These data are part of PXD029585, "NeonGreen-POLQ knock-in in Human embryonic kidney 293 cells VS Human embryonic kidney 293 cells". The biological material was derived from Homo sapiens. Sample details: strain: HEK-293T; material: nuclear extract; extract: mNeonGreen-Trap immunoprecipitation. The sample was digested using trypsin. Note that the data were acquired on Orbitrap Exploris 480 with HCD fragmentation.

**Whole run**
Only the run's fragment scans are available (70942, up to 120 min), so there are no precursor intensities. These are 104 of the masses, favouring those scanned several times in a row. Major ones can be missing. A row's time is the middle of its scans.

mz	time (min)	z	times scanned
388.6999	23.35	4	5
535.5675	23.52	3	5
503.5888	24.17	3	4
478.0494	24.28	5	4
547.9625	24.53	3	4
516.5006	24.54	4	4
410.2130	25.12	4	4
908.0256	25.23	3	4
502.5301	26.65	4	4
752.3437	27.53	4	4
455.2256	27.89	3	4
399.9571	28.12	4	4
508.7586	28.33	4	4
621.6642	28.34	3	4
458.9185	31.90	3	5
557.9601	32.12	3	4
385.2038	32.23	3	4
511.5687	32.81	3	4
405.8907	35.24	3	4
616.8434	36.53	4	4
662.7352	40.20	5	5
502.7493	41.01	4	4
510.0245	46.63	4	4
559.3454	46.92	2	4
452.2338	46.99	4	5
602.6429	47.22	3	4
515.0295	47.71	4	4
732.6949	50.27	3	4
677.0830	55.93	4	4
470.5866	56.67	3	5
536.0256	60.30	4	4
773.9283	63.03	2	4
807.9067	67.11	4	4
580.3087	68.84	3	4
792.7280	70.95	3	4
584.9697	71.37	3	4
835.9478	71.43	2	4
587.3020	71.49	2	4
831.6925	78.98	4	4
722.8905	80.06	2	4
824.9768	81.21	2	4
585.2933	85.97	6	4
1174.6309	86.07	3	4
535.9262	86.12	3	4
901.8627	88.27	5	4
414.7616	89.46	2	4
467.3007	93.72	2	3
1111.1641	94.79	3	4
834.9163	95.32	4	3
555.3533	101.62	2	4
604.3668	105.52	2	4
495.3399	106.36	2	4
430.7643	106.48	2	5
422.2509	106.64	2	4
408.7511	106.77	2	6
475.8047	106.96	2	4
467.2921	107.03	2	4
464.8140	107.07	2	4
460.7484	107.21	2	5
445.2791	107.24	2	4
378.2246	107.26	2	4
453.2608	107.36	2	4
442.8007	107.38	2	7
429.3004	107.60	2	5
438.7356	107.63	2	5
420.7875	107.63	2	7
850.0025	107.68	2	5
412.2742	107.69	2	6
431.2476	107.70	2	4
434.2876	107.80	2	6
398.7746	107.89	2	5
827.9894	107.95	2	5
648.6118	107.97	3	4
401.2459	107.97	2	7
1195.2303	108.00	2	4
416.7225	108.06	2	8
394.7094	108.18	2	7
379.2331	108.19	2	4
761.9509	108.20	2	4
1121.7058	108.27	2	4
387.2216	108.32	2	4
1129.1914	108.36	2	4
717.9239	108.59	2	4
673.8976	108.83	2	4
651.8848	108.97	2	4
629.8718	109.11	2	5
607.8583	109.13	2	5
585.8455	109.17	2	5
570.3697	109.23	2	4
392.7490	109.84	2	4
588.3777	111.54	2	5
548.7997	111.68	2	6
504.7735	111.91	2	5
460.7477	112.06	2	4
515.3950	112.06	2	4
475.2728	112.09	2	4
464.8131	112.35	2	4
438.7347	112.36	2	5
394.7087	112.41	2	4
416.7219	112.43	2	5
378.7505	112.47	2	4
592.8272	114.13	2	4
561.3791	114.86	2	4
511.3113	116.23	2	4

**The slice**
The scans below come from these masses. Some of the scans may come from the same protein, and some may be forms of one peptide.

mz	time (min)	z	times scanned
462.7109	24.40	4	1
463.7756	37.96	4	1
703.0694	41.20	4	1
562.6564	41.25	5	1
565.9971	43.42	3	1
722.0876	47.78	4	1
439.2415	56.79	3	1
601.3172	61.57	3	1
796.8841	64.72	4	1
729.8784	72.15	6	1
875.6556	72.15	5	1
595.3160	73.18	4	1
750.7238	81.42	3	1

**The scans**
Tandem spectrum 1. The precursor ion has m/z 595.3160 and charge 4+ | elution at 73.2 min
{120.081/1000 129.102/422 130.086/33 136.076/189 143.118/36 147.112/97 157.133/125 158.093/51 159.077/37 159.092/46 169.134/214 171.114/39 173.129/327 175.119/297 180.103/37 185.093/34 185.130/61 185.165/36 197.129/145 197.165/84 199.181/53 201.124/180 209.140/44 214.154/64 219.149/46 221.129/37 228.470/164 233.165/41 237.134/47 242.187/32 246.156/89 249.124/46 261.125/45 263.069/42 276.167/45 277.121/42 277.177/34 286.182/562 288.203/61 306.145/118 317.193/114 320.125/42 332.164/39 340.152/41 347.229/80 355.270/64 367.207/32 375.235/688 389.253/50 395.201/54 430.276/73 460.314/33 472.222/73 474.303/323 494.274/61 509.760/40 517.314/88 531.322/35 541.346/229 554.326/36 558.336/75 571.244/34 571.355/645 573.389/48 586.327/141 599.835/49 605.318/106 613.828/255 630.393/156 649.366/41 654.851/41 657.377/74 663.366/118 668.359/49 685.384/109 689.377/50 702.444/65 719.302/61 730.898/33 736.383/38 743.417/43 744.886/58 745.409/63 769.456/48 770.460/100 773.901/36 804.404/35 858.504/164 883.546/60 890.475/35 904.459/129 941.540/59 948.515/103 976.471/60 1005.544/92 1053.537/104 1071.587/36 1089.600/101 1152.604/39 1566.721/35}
Sequence: KILSENFGSIHVYFGDPVSLR
Match probability: 99%
From: Dihydroxyacetone phosphate acyltransferase (GNPAT, O15228)
Labelled peaks: 175.119 (y1), 288.203 (y2), 375.235 (y3), 474.303 (y4), 286.182 (y5++), 890.475 (y8), 1053.537 (y9), 1152.604 (y10), 773.901 (y14++), 242.187 (b2), 355.270 (b3), 685.384 (b6), 1089.600 (b10), 613.828 (b11++), 663.366 (b12++), 904.459 (b16++), 158.093 (y1-NH3), 277.177 (y5-H2O++), 169.134 (b3-H2O++), 668.359 (b6-NH3), 1071.587 (b10-H2O), 605.318 (b11-NH3++), 654.851 (b12-NH3++), 736.383 (b13-NH3++), 173.129 (int. LS-CO), 197.129 (int. PV), 201.124 (int. LS), 209.140 (int. HV-CO), 237.134 (int. HV), 320.125 (int. FGD), 395.201 (int. GSIH), 120.081 (imm. F), 136.076 (imm. Y)

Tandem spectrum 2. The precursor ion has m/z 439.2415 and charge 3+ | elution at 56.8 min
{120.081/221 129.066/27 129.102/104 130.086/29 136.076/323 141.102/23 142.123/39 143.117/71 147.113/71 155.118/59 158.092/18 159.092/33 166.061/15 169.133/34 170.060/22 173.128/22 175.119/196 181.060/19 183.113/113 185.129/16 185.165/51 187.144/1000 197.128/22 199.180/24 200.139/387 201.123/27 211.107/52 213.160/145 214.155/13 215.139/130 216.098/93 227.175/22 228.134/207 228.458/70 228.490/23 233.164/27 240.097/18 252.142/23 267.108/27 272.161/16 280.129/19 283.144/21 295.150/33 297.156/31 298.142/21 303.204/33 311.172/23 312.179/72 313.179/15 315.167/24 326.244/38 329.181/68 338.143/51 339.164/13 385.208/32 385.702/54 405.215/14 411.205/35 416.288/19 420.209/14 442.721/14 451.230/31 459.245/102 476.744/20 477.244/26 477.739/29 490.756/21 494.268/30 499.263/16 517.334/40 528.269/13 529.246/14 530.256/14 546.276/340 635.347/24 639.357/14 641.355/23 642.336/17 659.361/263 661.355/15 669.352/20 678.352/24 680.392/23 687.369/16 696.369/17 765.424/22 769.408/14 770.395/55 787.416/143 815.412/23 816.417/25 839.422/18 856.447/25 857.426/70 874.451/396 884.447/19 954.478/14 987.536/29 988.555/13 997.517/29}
Sequence: TLNLSQLSFHR
Match probability: 99%
From: Non-receptor tyrosine-protein kinase TYK2 (TYK2, P29597)
Labelled peaks: 175.119 (y1), 312.179 (y2), 459.245 (y3), 546.276 (y4), 659.361 (y5), 787.416 (y6), 874.451 (y7), 987.536 (y8), 494.268 (y8++), 215.139 (b2), 329.181 (b3), 158.092 (y1-NH3), 295.150 (y2-NH3), 528.269 (y4-H2O), 529.246 (y4-NH3), 641.355 (y5-H2O), 642.336 (y5-NH3), 769.408 (y6-H2O), 770.395 (y6-NH3), 385.208 (y6-H2O++), 385.702 (y6-NH3++), 856.447 (y7-H2O), 857.426 (y7-NH3), 197.128 (b2-H2O), 311.172 (b3-H2O), 187.144 (a2), 173.128 (int. LS-CO), 183.113 (int. LS-H2O), 200.139 (int. LN-CO), 201.123 (int. LS), 216.098 (int. SQ), 228.134 (int. LN), 297.156 (int. NLS-H2O), 315.167 (int. NLS), 120.081 (imm. F)

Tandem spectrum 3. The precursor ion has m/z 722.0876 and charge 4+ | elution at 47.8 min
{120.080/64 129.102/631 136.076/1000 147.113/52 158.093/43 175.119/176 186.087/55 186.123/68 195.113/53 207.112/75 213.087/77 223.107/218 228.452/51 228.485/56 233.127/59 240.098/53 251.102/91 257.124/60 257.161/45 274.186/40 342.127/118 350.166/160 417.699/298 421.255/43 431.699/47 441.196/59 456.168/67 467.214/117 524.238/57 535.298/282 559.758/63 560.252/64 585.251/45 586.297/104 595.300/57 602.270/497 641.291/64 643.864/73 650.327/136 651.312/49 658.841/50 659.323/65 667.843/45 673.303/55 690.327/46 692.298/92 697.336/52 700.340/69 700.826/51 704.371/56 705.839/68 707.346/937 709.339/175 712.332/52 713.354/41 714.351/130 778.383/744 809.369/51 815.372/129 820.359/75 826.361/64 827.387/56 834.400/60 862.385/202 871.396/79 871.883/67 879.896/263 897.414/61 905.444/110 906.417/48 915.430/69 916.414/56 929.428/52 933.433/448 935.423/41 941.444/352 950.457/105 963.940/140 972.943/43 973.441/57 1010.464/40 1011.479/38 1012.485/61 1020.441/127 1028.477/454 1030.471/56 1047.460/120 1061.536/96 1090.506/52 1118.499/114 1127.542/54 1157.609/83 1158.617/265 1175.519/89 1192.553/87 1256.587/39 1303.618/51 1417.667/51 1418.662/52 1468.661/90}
Sequence: AMRENPYANAGKNPDEVSYAGDNFVR
Match probability: 99%
From: Pre-mRNA-splicing factor SLU7 (SLU7, O95391)
Labelled peaks: 175.119 (y1), 274.186 (y2), 421.255 (y3), 535.298 (y4), 650.327 (y5), 707.346 (y6), 778.383 (y7), 941.444 (y8), 1028.477 (y9), 1127.542 (y10), 1256.587 (y11), 1468.661 (y13), 1012.485 (y19++), 602.270 (b5), 350.166 (b6++), 862.385 (b7), 431.699 (b7++), 933.433 (b8), 467.214 (b8++), 1047.460 (b9), 524.238 (b9++), 1118.499 (b10), 559.758 (b10++), 1175.519 (b11), 1303.618 (b12), 1417.667 (b13), 709.339 (b13++), 815.372 (b15++), 879.896 (b16++), 929.428 (b17++), 972.943 (b18++), 158.093 (y1-NH3), 257.161 (y2-NH3), 690.327 (y6-NH3), 1010.464 (y9-H2O), 700.826 (b13-NH3++), 963.940 (b18-H2O++), 1090.506 (a10), 186.087 (int. AN), 186.123 (int. GK), 213.087 (int. PD), 223.107 (int. SY-CO), 251.102 (int. SY), 257.124 (int. ANA), 342.127 (int. PDE), 441.196 (int. PDEV), 456.168 (int. NPDE), 120.080 (imm. F), 136.076 (imm. Y), 973.441 (b18++ M+1), 1418.662 (b13 M+1)

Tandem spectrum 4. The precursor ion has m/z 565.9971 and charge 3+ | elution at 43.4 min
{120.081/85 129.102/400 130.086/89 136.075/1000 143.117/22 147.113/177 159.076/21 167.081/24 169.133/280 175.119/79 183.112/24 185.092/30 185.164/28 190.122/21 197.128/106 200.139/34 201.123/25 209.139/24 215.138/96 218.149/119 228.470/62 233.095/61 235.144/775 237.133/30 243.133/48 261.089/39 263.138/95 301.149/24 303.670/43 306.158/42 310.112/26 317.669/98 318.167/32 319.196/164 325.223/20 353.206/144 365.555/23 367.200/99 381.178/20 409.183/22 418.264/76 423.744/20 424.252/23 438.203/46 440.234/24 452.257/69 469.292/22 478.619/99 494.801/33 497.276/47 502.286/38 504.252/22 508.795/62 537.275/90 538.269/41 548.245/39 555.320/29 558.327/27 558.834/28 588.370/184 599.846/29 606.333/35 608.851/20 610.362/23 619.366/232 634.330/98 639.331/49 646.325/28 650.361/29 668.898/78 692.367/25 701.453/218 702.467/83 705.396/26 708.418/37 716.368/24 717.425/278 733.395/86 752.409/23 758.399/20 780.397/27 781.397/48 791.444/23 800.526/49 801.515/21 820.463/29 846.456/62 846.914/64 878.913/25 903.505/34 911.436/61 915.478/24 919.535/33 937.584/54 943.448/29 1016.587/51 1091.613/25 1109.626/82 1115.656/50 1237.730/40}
Sequence: YVPVKGDHVIGIVTAK
Match probability: 99%
From: Exosome complex component RRP40 (EXOSC3, Q9NQT5)
Labelled peaks: 147.113 (y1), 218.149 (y2), 319.196 (y3), 418.264 (y4), 588.370 (y6), 701.453 (y7), 800.526 (y8), 937.584 (y9), 469.292 (y9++), 1109.626 (y11), 555.320 (y11++), 1237.730 (y12), 619.366 (y12++), 668.898 (y13++), 717.425 (y14++), 478.619 (y14+++), 263.138 (b2), 129.102 (y1-H2O), 130.086 (y1-NH3), 200.139 (y2-H2O), 201.123 (y2-NH3), 1091.613 (y11-H2O), 610.362 (y12-H2O++), 708.418 (y14-H2O++), 235.144 (a2), 169.133 (int. VP-CO), 197.128 (int. VP), 209.139 (int. HV-CO), 237.133 (int. HV), 301.149 (int. KGD), 310.112 (int. GDH), 325.223 (int. PVK), 409.183 (int. GDHV), 634.330 (int. PVKGDH), 136.075 (imm. Y)

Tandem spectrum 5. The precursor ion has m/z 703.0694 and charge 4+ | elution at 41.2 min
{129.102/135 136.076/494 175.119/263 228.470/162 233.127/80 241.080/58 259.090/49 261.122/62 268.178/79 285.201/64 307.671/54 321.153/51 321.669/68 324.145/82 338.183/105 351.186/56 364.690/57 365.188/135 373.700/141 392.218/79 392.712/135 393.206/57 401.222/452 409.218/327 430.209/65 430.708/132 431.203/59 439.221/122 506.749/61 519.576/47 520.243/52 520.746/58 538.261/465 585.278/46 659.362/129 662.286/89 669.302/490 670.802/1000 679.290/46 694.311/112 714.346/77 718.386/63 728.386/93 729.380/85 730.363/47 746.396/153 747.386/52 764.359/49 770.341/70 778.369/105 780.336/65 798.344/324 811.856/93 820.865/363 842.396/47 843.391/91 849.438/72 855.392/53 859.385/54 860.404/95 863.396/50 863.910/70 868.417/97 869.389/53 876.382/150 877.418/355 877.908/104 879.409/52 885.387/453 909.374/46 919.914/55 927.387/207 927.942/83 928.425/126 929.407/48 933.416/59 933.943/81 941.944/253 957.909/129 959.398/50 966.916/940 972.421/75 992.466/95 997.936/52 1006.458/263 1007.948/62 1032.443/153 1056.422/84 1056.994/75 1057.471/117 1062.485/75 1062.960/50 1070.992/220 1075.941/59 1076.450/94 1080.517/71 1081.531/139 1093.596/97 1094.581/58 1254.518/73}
Sequence: KRPYNSMYETREPTEEEMEAYR
Match probability: 99%
From: Pre-mRNA-splicing factor SLU7 (SLU7, O95391)
Labelled peaks: 175.119 (y1), 338.183 (y2), 409.218 (y3), 538.261 (y4), 669.302 (y5), 798.344 (y6), 927.387 (y7), 1056.422 (y8), 1254.518 (y10), 770.341 (y12++), 820.865 (y13++), 885.387 (y14++), 966.916 (y15++), 1032.443 (y16++), 1075.941 (y17++), 285.201 (b2), 659.362 (b5), 746.396 (b6), 373.700 (b6++), 439.221 (b7++), 520.746 (b8++), 585.278 (b9++), 778.369 (b12++), 941.944 (b15++), 1006.458 (b16++), 1070.992 (b17++), 321.153 (y2-NH3), 520.243 (y4-H2O), 261.122 (y4-NH3++), 780.336 (y6-H2O), 909.374 (y7-H2O), 811.856 (y13-H2O++), 876.382 (y14-H2O++), 957.909 (y15-H2O++), 268.178 (b2-NH3), 321.669 (b5-NH3++), 728.386 (b6-H2O), 729.380 (b6-NH3), 364.690 (b6-H2O++), 365.188 (b6-NH3++), 860.404 (b7-NH3), 430.209 (b7-H2O++), 430.708 (b7-NH3++), 868.417 (b14-H2O++), 933.416 (b15-NH3++), 997.936 (b16-NH3++), 1062.485 (b17-NH3++), 241.080 (int. EE-H2O), 259.090 (int. EE), 136.076 (imm. Y), 1076.450 (y17++ M+1)

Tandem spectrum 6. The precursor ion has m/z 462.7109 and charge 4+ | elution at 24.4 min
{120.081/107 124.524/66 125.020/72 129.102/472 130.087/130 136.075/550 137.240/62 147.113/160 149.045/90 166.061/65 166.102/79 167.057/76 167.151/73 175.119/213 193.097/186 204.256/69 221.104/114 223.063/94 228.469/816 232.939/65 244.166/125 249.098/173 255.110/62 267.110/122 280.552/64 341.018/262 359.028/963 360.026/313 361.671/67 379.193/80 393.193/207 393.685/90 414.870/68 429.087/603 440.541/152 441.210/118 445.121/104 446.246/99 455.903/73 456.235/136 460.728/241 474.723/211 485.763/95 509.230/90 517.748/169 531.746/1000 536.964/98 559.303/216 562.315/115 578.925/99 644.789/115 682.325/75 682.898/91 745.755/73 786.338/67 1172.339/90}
Sequence: RDRWNGYNPEEHM(ox)K
Match probability: 90%
From: Pre-mRNA-splicing factor SLU7 (SLU7, O95391)
Labelled peaks: 147.113 (y1), 786.338 (y6), 393.193 (b6++), 474.723 (b7++), 531.746 (b8++), 644.789 (b10++), 129.102 (y1-H2O), 130.087 (y1-NH3), 255.110 (b2-NH3), 136.075 (imm. Y)

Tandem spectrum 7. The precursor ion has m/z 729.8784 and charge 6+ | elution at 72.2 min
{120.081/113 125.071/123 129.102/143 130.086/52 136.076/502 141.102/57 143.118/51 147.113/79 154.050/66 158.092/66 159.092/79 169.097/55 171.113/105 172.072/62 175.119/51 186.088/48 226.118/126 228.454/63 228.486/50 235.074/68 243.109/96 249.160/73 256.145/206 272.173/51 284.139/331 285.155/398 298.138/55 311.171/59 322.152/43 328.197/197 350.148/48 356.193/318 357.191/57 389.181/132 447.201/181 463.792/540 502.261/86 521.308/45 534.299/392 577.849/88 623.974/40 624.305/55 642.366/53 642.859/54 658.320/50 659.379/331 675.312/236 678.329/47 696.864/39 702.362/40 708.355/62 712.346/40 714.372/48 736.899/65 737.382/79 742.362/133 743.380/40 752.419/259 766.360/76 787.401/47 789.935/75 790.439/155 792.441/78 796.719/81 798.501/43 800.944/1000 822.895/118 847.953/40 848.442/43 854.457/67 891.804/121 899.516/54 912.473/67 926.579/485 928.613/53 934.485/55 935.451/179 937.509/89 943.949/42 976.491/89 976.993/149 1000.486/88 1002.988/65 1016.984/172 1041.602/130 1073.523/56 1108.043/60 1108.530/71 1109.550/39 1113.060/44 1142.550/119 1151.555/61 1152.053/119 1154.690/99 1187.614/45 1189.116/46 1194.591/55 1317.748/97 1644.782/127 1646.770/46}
Sequence: LGNAPAEVDEEGKDINPHIPQYISSVPWYIDPSKRPTLK
Match probability: 90%
From: Pre-mRNA-splicing factor SLU7 (SLU7, O95391)
Labelled peaks: 147.113 (y1), 926.579 (y8), 463.792 (y8++), 1041.602 (y9), 521.308 (y9++), 1154.690 (y10), 577.849 (y10++), 1317.748 (y11), 659.379 (y11++), 752.419 (y12++), 800.944 (y13++), 534.299 (y13+++), 937.509 (y16++), 171.113 (b2), 285.155 (b3), 356.193 (b4), 943.949 (b18++), 1000.486 (b19++), 742.362 (b21+++), 796.719 (b22+++), 129.102 (y1-H2O), 130.086 (y1-NH3), 143.118 (a2), 328.197 (a4), 141.102 (int. AP-CO), 158.092 (int. NA-CO), 169.097 (int. AP), 172.072 (int. GN), 186.088 (int. NA), 226.118 (int. PQ), 243.109 (int. GNA), 256.145 (int. PW-CO), 284.139 (int. PW), 298.138 (int. PAE), 322.152 (int. WY-CO), 350.148 (int. WY), 389.181 (int. PQY), 447.201 (int. PWY), 675.312 (int. PWYID), 136.076 (imm. Y), 159.092 (imm. W)

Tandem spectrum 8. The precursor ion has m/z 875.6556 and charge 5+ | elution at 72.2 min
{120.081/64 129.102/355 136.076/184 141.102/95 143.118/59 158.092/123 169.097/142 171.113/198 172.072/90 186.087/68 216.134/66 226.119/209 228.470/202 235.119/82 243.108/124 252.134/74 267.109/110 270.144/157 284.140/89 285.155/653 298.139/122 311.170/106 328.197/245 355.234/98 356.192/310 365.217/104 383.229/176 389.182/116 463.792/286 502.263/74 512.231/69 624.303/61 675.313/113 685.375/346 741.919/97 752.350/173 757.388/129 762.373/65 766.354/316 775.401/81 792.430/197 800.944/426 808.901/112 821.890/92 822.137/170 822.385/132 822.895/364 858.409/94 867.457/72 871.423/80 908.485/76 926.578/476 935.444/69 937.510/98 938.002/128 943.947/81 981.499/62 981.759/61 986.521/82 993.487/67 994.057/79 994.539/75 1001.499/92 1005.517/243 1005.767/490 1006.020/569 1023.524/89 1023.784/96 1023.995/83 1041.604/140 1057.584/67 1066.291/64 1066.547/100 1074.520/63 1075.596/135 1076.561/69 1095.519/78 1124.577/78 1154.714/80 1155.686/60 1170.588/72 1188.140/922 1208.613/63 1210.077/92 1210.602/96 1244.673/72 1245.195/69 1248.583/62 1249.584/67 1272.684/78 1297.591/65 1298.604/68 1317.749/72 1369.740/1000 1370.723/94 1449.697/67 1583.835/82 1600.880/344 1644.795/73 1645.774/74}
Same neutral mass as scan 7, at another charge and at about the same time. The peaks in common include scan 7's b4, b18++, y8, y8++, y9, y11, y13++ and y16++.
Sequence: LGNAPAEVDEEGKDINPHIPQYISSVPWYIDPSKRPTLK
Match probability: 90%
From: Pre-mRNA-splicing factor SLU7 (SLU7, O95391)
Labelled peaks: 926.578 (y8), 463.792 (y8++), 1041.604 (y9), 1317.749 (y11), 1600.880 (y13), 800.944 (y13++), 937.510 (y16++), 994.057 (y17++), 1188.140 (y20++), 792.430 (y20+++), 1244.673 (y21++), 171.113 (b2), 285.155 (b3), 356.192 (b4), 943.947 (b18++), 129.102 (y1-H2O), 143.118 (a2), 328.197 (a4), 243.108 (int. GNA), 298.139 (int. PAE), 389.182 (int. PQY), 502.263 (int. IPQY), 512.231 (int. PAEVD), 675.313 (int. PWYID), 136.076 (imm. Y)
Looks chimeric with: APTLPGSAATLQLDGLAR (2+, m/z 876.49): 169.097 (b2), 270.144 (b3), 383.229 (b4), 867.457 (b10), 1272.684 (y13), 1369.740 (y14)

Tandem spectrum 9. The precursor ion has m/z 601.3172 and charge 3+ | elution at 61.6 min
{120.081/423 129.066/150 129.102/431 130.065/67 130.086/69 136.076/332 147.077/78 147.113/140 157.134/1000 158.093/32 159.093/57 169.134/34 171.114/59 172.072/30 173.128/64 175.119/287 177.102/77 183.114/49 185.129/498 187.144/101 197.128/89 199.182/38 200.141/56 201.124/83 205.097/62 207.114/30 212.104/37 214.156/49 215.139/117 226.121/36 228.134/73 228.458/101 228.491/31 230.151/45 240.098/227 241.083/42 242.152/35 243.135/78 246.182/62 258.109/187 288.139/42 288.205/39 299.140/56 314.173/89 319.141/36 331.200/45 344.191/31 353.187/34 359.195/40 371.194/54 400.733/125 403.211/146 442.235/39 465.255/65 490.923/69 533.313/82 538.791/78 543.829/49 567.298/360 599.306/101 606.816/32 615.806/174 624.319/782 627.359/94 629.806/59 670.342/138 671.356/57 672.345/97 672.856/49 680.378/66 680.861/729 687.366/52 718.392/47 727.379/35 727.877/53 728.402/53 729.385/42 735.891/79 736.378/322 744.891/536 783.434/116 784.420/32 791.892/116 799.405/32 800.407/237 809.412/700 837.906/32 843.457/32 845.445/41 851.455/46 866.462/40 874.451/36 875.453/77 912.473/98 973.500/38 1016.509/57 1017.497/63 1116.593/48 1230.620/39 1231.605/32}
Sequence: ALEQLNGFELAGRPMR
Match probability: 99%
From: Probable RNA-binding protein 23 (RBM23, Q86U06)
Labelled peaks: 175.119 (y1), 403.211 (y3), 687.366 (y6), 344.191 (y6++), 400.733 (y7++), 465.255 (y8++), 538.791 (y9++), 567.298 (y10++), 624.319 (y11++), 680.861 (y12++), 744.891 (y13++), 809.412 (y14++), 185.129 (b2), 314.173 (b3), 442.235 (b4), 158.093 (y1-NH3), 599.306 (y5-NH3), 670.342 (y6-NH3), 783.434 (y7-NH3), 912.473 (y8-NH3), 1230.620 (y11-NH3), 615.806 (y11-NH3++), 672.345 (y12-NH3++), 735.891 (y13-H2O++), 736.378 (y13-NH3++), 800.407 (y14-H2O++), 157.134 (a2), 129.066 (int. AG), 172.072 (int. NG), 177.102 (int. GF-CO), 200.141 (int. LN-CO), 205.097 (int. GF), 214.156 (int. QL-CO), 215.139 (int. LE-CO), 228.134 (int. LN), 240.098 (int. EQ-H2O), 242.152 (int. QL), 243.135 (int. LE), 258.109 (int. EQ), 319.141 (int. NGF), 371.194 (int. LEQ), 120.081 (imm. F)

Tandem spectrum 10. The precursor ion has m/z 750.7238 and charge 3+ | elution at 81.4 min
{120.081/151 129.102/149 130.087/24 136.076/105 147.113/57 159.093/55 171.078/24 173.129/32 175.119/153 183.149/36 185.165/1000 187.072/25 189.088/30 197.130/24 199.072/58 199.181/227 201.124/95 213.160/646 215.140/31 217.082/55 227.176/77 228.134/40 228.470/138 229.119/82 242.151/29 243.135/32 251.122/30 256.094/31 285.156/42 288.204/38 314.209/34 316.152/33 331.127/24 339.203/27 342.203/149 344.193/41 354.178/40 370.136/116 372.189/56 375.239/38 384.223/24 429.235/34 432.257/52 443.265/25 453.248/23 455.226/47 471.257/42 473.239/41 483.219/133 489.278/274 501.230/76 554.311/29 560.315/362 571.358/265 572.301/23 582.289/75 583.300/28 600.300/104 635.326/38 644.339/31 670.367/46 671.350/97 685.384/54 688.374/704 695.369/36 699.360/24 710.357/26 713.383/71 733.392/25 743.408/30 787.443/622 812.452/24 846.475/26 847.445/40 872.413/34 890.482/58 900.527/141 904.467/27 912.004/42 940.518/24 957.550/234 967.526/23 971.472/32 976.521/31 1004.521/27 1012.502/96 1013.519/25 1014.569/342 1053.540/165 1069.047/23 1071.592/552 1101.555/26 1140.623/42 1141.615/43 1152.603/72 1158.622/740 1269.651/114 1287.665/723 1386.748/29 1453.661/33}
Relative to scan 1, this peptide measures about 128.09 Da lighter. Shared peaks include that scan's y1, y2, y3, y8, y9 and y10.
Sequence: ILSENFGSIHVYFGDPVSLR
Match probability: 90%
From: Dihydroxyacetone phosphate acyltransferase (GNPAT, O15228)
Labelled peaks: 175.119 (y1), 288.204 (y2), 375.239 (y3), 571.358 (y5), 743.408 (y7), 890.482 (y8), 1053.540 (y9), 1152.603 (y10), 847.445 (y15++), 904.467 (y16++), 1012.502 (y18++), 1069.047 (y19++), 227.176 (b2), 314.209 (b3), 199.181 (a2), 120.081 (imm. F), 136.076 (imm. Y)

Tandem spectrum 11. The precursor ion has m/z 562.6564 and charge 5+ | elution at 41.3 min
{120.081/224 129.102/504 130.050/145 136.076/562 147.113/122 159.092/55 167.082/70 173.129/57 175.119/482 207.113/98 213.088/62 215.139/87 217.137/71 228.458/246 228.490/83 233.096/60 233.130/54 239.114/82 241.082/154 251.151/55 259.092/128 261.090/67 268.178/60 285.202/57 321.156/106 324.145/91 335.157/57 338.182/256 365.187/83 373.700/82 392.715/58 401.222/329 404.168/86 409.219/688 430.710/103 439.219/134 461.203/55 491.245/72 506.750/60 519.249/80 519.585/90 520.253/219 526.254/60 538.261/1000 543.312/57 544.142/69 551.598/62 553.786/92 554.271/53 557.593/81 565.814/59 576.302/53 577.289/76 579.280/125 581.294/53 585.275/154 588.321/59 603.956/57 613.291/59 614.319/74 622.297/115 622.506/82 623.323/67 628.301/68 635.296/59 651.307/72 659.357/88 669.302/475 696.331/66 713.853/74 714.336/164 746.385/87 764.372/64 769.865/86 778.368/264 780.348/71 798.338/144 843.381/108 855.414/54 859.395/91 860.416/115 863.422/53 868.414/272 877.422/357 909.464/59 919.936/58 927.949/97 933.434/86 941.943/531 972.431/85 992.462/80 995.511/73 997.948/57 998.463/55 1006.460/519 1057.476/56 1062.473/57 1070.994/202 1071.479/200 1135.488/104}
The same neutral mass as scan 5, in a different charge state and at about the same time. Shared peaks include scan 5's b16++, b17++, y1, y2, y3, y4, y5 and y6.
Sequence: KRPYNSMYETREPTEEEMEAYR
Match probability: 99%
From: Pre-mRNA-splicing factor SLU7 (SLU7, O95391)
Labelled peaks: 175.119 (y1), 338.182 (y2), 409.219 (y3), 538.261 (y4), 669.302 (y5), 335.157 (y5++), 798.338 (y6), 285.202 (b2), 659.357 (b5), 746.385 (b6), 373.700 (b6++), 877.422 (b7), 439.219 (b7++), 585.275 (b9++), 713.853 (b11++), 778.368 (b12++), 519.249 (b12+++), 551.598 (b13+++), 941.943 (b15++), 628.301 (b15+++), 1006.460 (b16++), 1070.994 (b17++), 714.336 (b17+++), 321.156 (y2-NH3), 520.253 (y4-H2O), 780.348 (y6-H2O), 268.178 (b2-NH3), 365.187 (b6-NH3++), 860.416 (b7-NH3), 430.710 (b7-NH3++), 769.865 (b12-NH3++), 868.414 (b14-H2O++), 933.434 (b15-NH3++), 997.948 (b16-NH3++), 1062.473 (b17-NH3++), 233.096 (int. EM-CO), 241.082 (int. EE-H2O), 259.092 (int. EE), 261.090 (int. EM), 136.076 (imm. Y), 519.585 (b12+++ M+1)

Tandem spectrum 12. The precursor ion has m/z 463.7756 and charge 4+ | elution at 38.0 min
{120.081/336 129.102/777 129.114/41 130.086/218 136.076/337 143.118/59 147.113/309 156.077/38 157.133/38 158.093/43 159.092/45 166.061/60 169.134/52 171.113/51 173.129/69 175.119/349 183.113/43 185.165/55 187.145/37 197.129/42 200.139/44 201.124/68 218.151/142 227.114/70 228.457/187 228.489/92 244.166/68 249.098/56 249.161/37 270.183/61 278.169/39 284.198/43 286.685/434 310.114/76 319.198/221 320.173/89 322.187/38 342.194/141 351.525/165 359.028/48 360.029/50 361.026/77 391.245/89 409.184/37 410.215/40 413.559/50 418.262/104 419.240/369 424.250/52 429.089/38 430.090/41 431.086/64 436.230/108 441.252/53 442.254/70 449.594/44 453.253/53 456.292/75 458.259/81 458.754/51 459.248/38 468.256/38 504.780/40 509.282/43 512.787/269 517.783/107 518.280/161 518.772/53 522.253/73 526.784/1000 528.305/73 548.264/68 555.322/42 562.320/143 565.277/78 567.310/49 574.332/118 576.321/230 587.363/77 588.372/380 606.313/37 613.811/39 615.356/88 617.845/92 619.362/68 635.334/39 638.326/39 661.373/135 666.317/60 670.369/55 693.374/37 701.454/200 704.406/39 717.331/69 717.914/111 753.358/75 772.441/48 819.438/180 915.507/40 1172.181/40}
Relative to scan 4, this peptide measures about 156.10 Da heavier. The peaks in common include that scan's y1, y2, y3, y4, y6, y7, y11++ and y12++. Moved by the same mass: scan 4's b2 to 419.240 (b3 here).
Sequence: RYVPVKGDHVIGIVTAK
Match probability: 99%
From: Exosome complex component RRP40 (EXOSC3, Q9NQT5)
Labelled peaks: 147.113 (y1), 218.151 (y2), 319.198 (y3), 418.262 (y4), 588.372 (y6), 701.454 (y7), 555.322 (y11++), 619.362 (y12++), 320.173 (b2), 419.240 (b3), 615.356 (b5), 915.507 (b8), 458.259 (b8++), 526.784 (b9++), 351.525 (b9+++), 576.321 (b10++), 661.373 (b12++), 441.252 (b12+++), 717.914 (b13++), 129.102 (y1-H2O), 130.086 (y1-NH3), 200.139 (y2-H2O), 201.124 (y2-NH3), 517.783 (b9-H2O++), 518.280 (b9-NH3++), 567.310 (b10-H2O++), 129.114 (a1), 391.245 (a3), 587.363 (a5), 143.118 (int. IG-CO), 169.134 (int. VP-CO), 171.113 (int. IG), 197.129 (int. VP), 270.183 (int. VIG), 284.198 (int. IGI), 310.114 (int. GDH), 409.184 (int. GDHV), 136.076 (imm. Y)

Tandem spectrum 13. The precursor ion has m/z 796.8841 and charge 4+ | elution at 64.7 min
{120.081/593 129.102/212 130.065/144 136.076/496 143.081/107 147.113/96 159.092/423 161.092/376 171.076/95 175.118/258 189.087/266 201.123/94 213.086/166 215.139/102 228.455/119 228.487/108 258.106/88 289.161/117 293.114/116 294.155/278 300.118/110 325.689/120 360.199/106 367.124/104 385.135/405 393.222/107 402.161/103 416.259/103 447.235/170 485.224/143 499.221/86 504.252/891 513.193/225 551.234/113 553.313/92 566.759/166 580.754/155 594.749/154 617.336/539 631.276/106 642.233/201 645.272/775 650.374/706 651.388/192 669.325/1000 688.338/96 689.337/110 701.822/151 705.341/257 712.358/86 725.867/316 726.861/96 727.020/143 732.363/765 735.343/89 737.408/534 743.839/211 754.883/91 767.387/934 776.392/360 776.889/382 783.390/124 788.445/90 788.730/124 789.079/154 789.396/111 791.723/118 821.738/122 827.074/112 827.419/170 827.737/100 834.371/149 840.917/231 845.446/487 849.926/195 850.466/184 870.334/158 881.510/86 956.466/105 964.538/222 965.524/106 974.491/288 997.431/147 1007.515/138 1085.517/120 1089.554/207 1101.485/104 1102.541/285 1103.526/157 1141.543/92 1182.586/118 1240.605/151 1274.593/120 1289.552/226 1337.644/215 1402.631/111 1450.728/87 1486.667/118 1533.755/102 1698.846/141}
Sequence: VGHVTERLDGGTDITFPDGDQELDLGSAGGR
Match probability: 99%
From: Probable RNA-binding protein 23 (RBM23, Q86U06)
Labelled peaks: 175.118 (y1), 289.161 (y3), 360.199 (y4), 447.235 (y5), 504.252 (y6), 617.336 (y7), 732.363 (y8), 845.446 (y9), 974.491 (y10), 1102.541 (y11), 1274.593 (y13), 1486.667 (y15), 743.839 (y15++), 294.155 (b3), 393.222 (b4), 1337.644 (b13), 669.325 (b13++), 1450.728 (b14), 725.867 (b14++), 776.392 (b15++), 1698.846 (b16), 849.926 (b16++), 1085.517 (y11-NH3), 1533.755 (b15-H2O), 767.387 (b15-H2O++), 840.917 (b16-H2O++), 129.102 (a2), 201.123 (int. VT), 213.086 (int. PD), 215.139 (int. IT), 258.106 (int. QE), 385.135 (int. PDGD), 513.193 (int. PDGDQ), 642.233 (int. PDGDQE), 120.081 (imm. F), 776.889 (b15++ M+1)

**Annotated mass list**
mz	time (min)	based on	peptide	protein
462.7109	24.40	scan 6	RDRWNGYNPEEHM(ox)K	SLU7
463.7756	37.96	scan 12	RYVPVKGDHVIGIVTAK	EXOSC3
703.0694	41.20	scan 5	KRPYNSMYETREPTEEEMEAYR	SLU7
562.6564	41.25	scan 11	KRPYNSMYETREPTEEEMEAYR	SLU7
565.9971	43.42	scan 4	YVPVKGDHVIGIVTAK	EXOSC3
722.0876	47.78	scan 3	AMRENPYANAGKNPDEVSYAGDNFVR	SLU7
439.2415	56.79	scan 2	TLNLSQLSFHR	TYK2
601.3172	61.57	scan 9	ALEQLNGFELAGRPMR	RBM23
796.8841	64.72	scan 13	VGHVTERLDGGTDITFPDGDQELDLGSAGGR	RBM23
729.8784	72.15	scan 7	LGNAPAEVDEEGKDINPHIPQYISSVPWYIDPSKRPTLK	SLU7
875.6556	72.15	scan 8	LGNAPAEVDEEGKDINPHIPQYISSVPWYIDPSKRPTLK	SLU7
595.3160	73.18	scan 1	KILSENFGSIHVYFGDPVSLR	GNPAT
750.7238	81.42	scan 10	ILSENFGSIHVYFGDPVSLR	GNPAT

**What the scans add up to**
- Scans 1 and 10: 2 peptides of Dihydroxyacetone phosphate acyltransferase (GNPAT, O15228). These scans cover residues 315-335 of its 680 residues.
- Scans 3, 5, 6, 7, 8 and 11: 4 peptides of Pre-mRNA-splicing factor SLU7 (SLU7, O95391). These scans cover residues 45-83, 167-180, 291-316 and 549-570 of its 586 residues.
- Scans 4 and 12: 2 peptides of Exosome complex component RRP40 (EXOSC3, Q9NQT5). These scans cover residues 108-124 of its 275 residues.
- Scans 9 and 13: 2 peptides of Probable RNA-binding protein 23 (RBM23, Q86U06). These scans cover residues 320-366 of its 439 residues.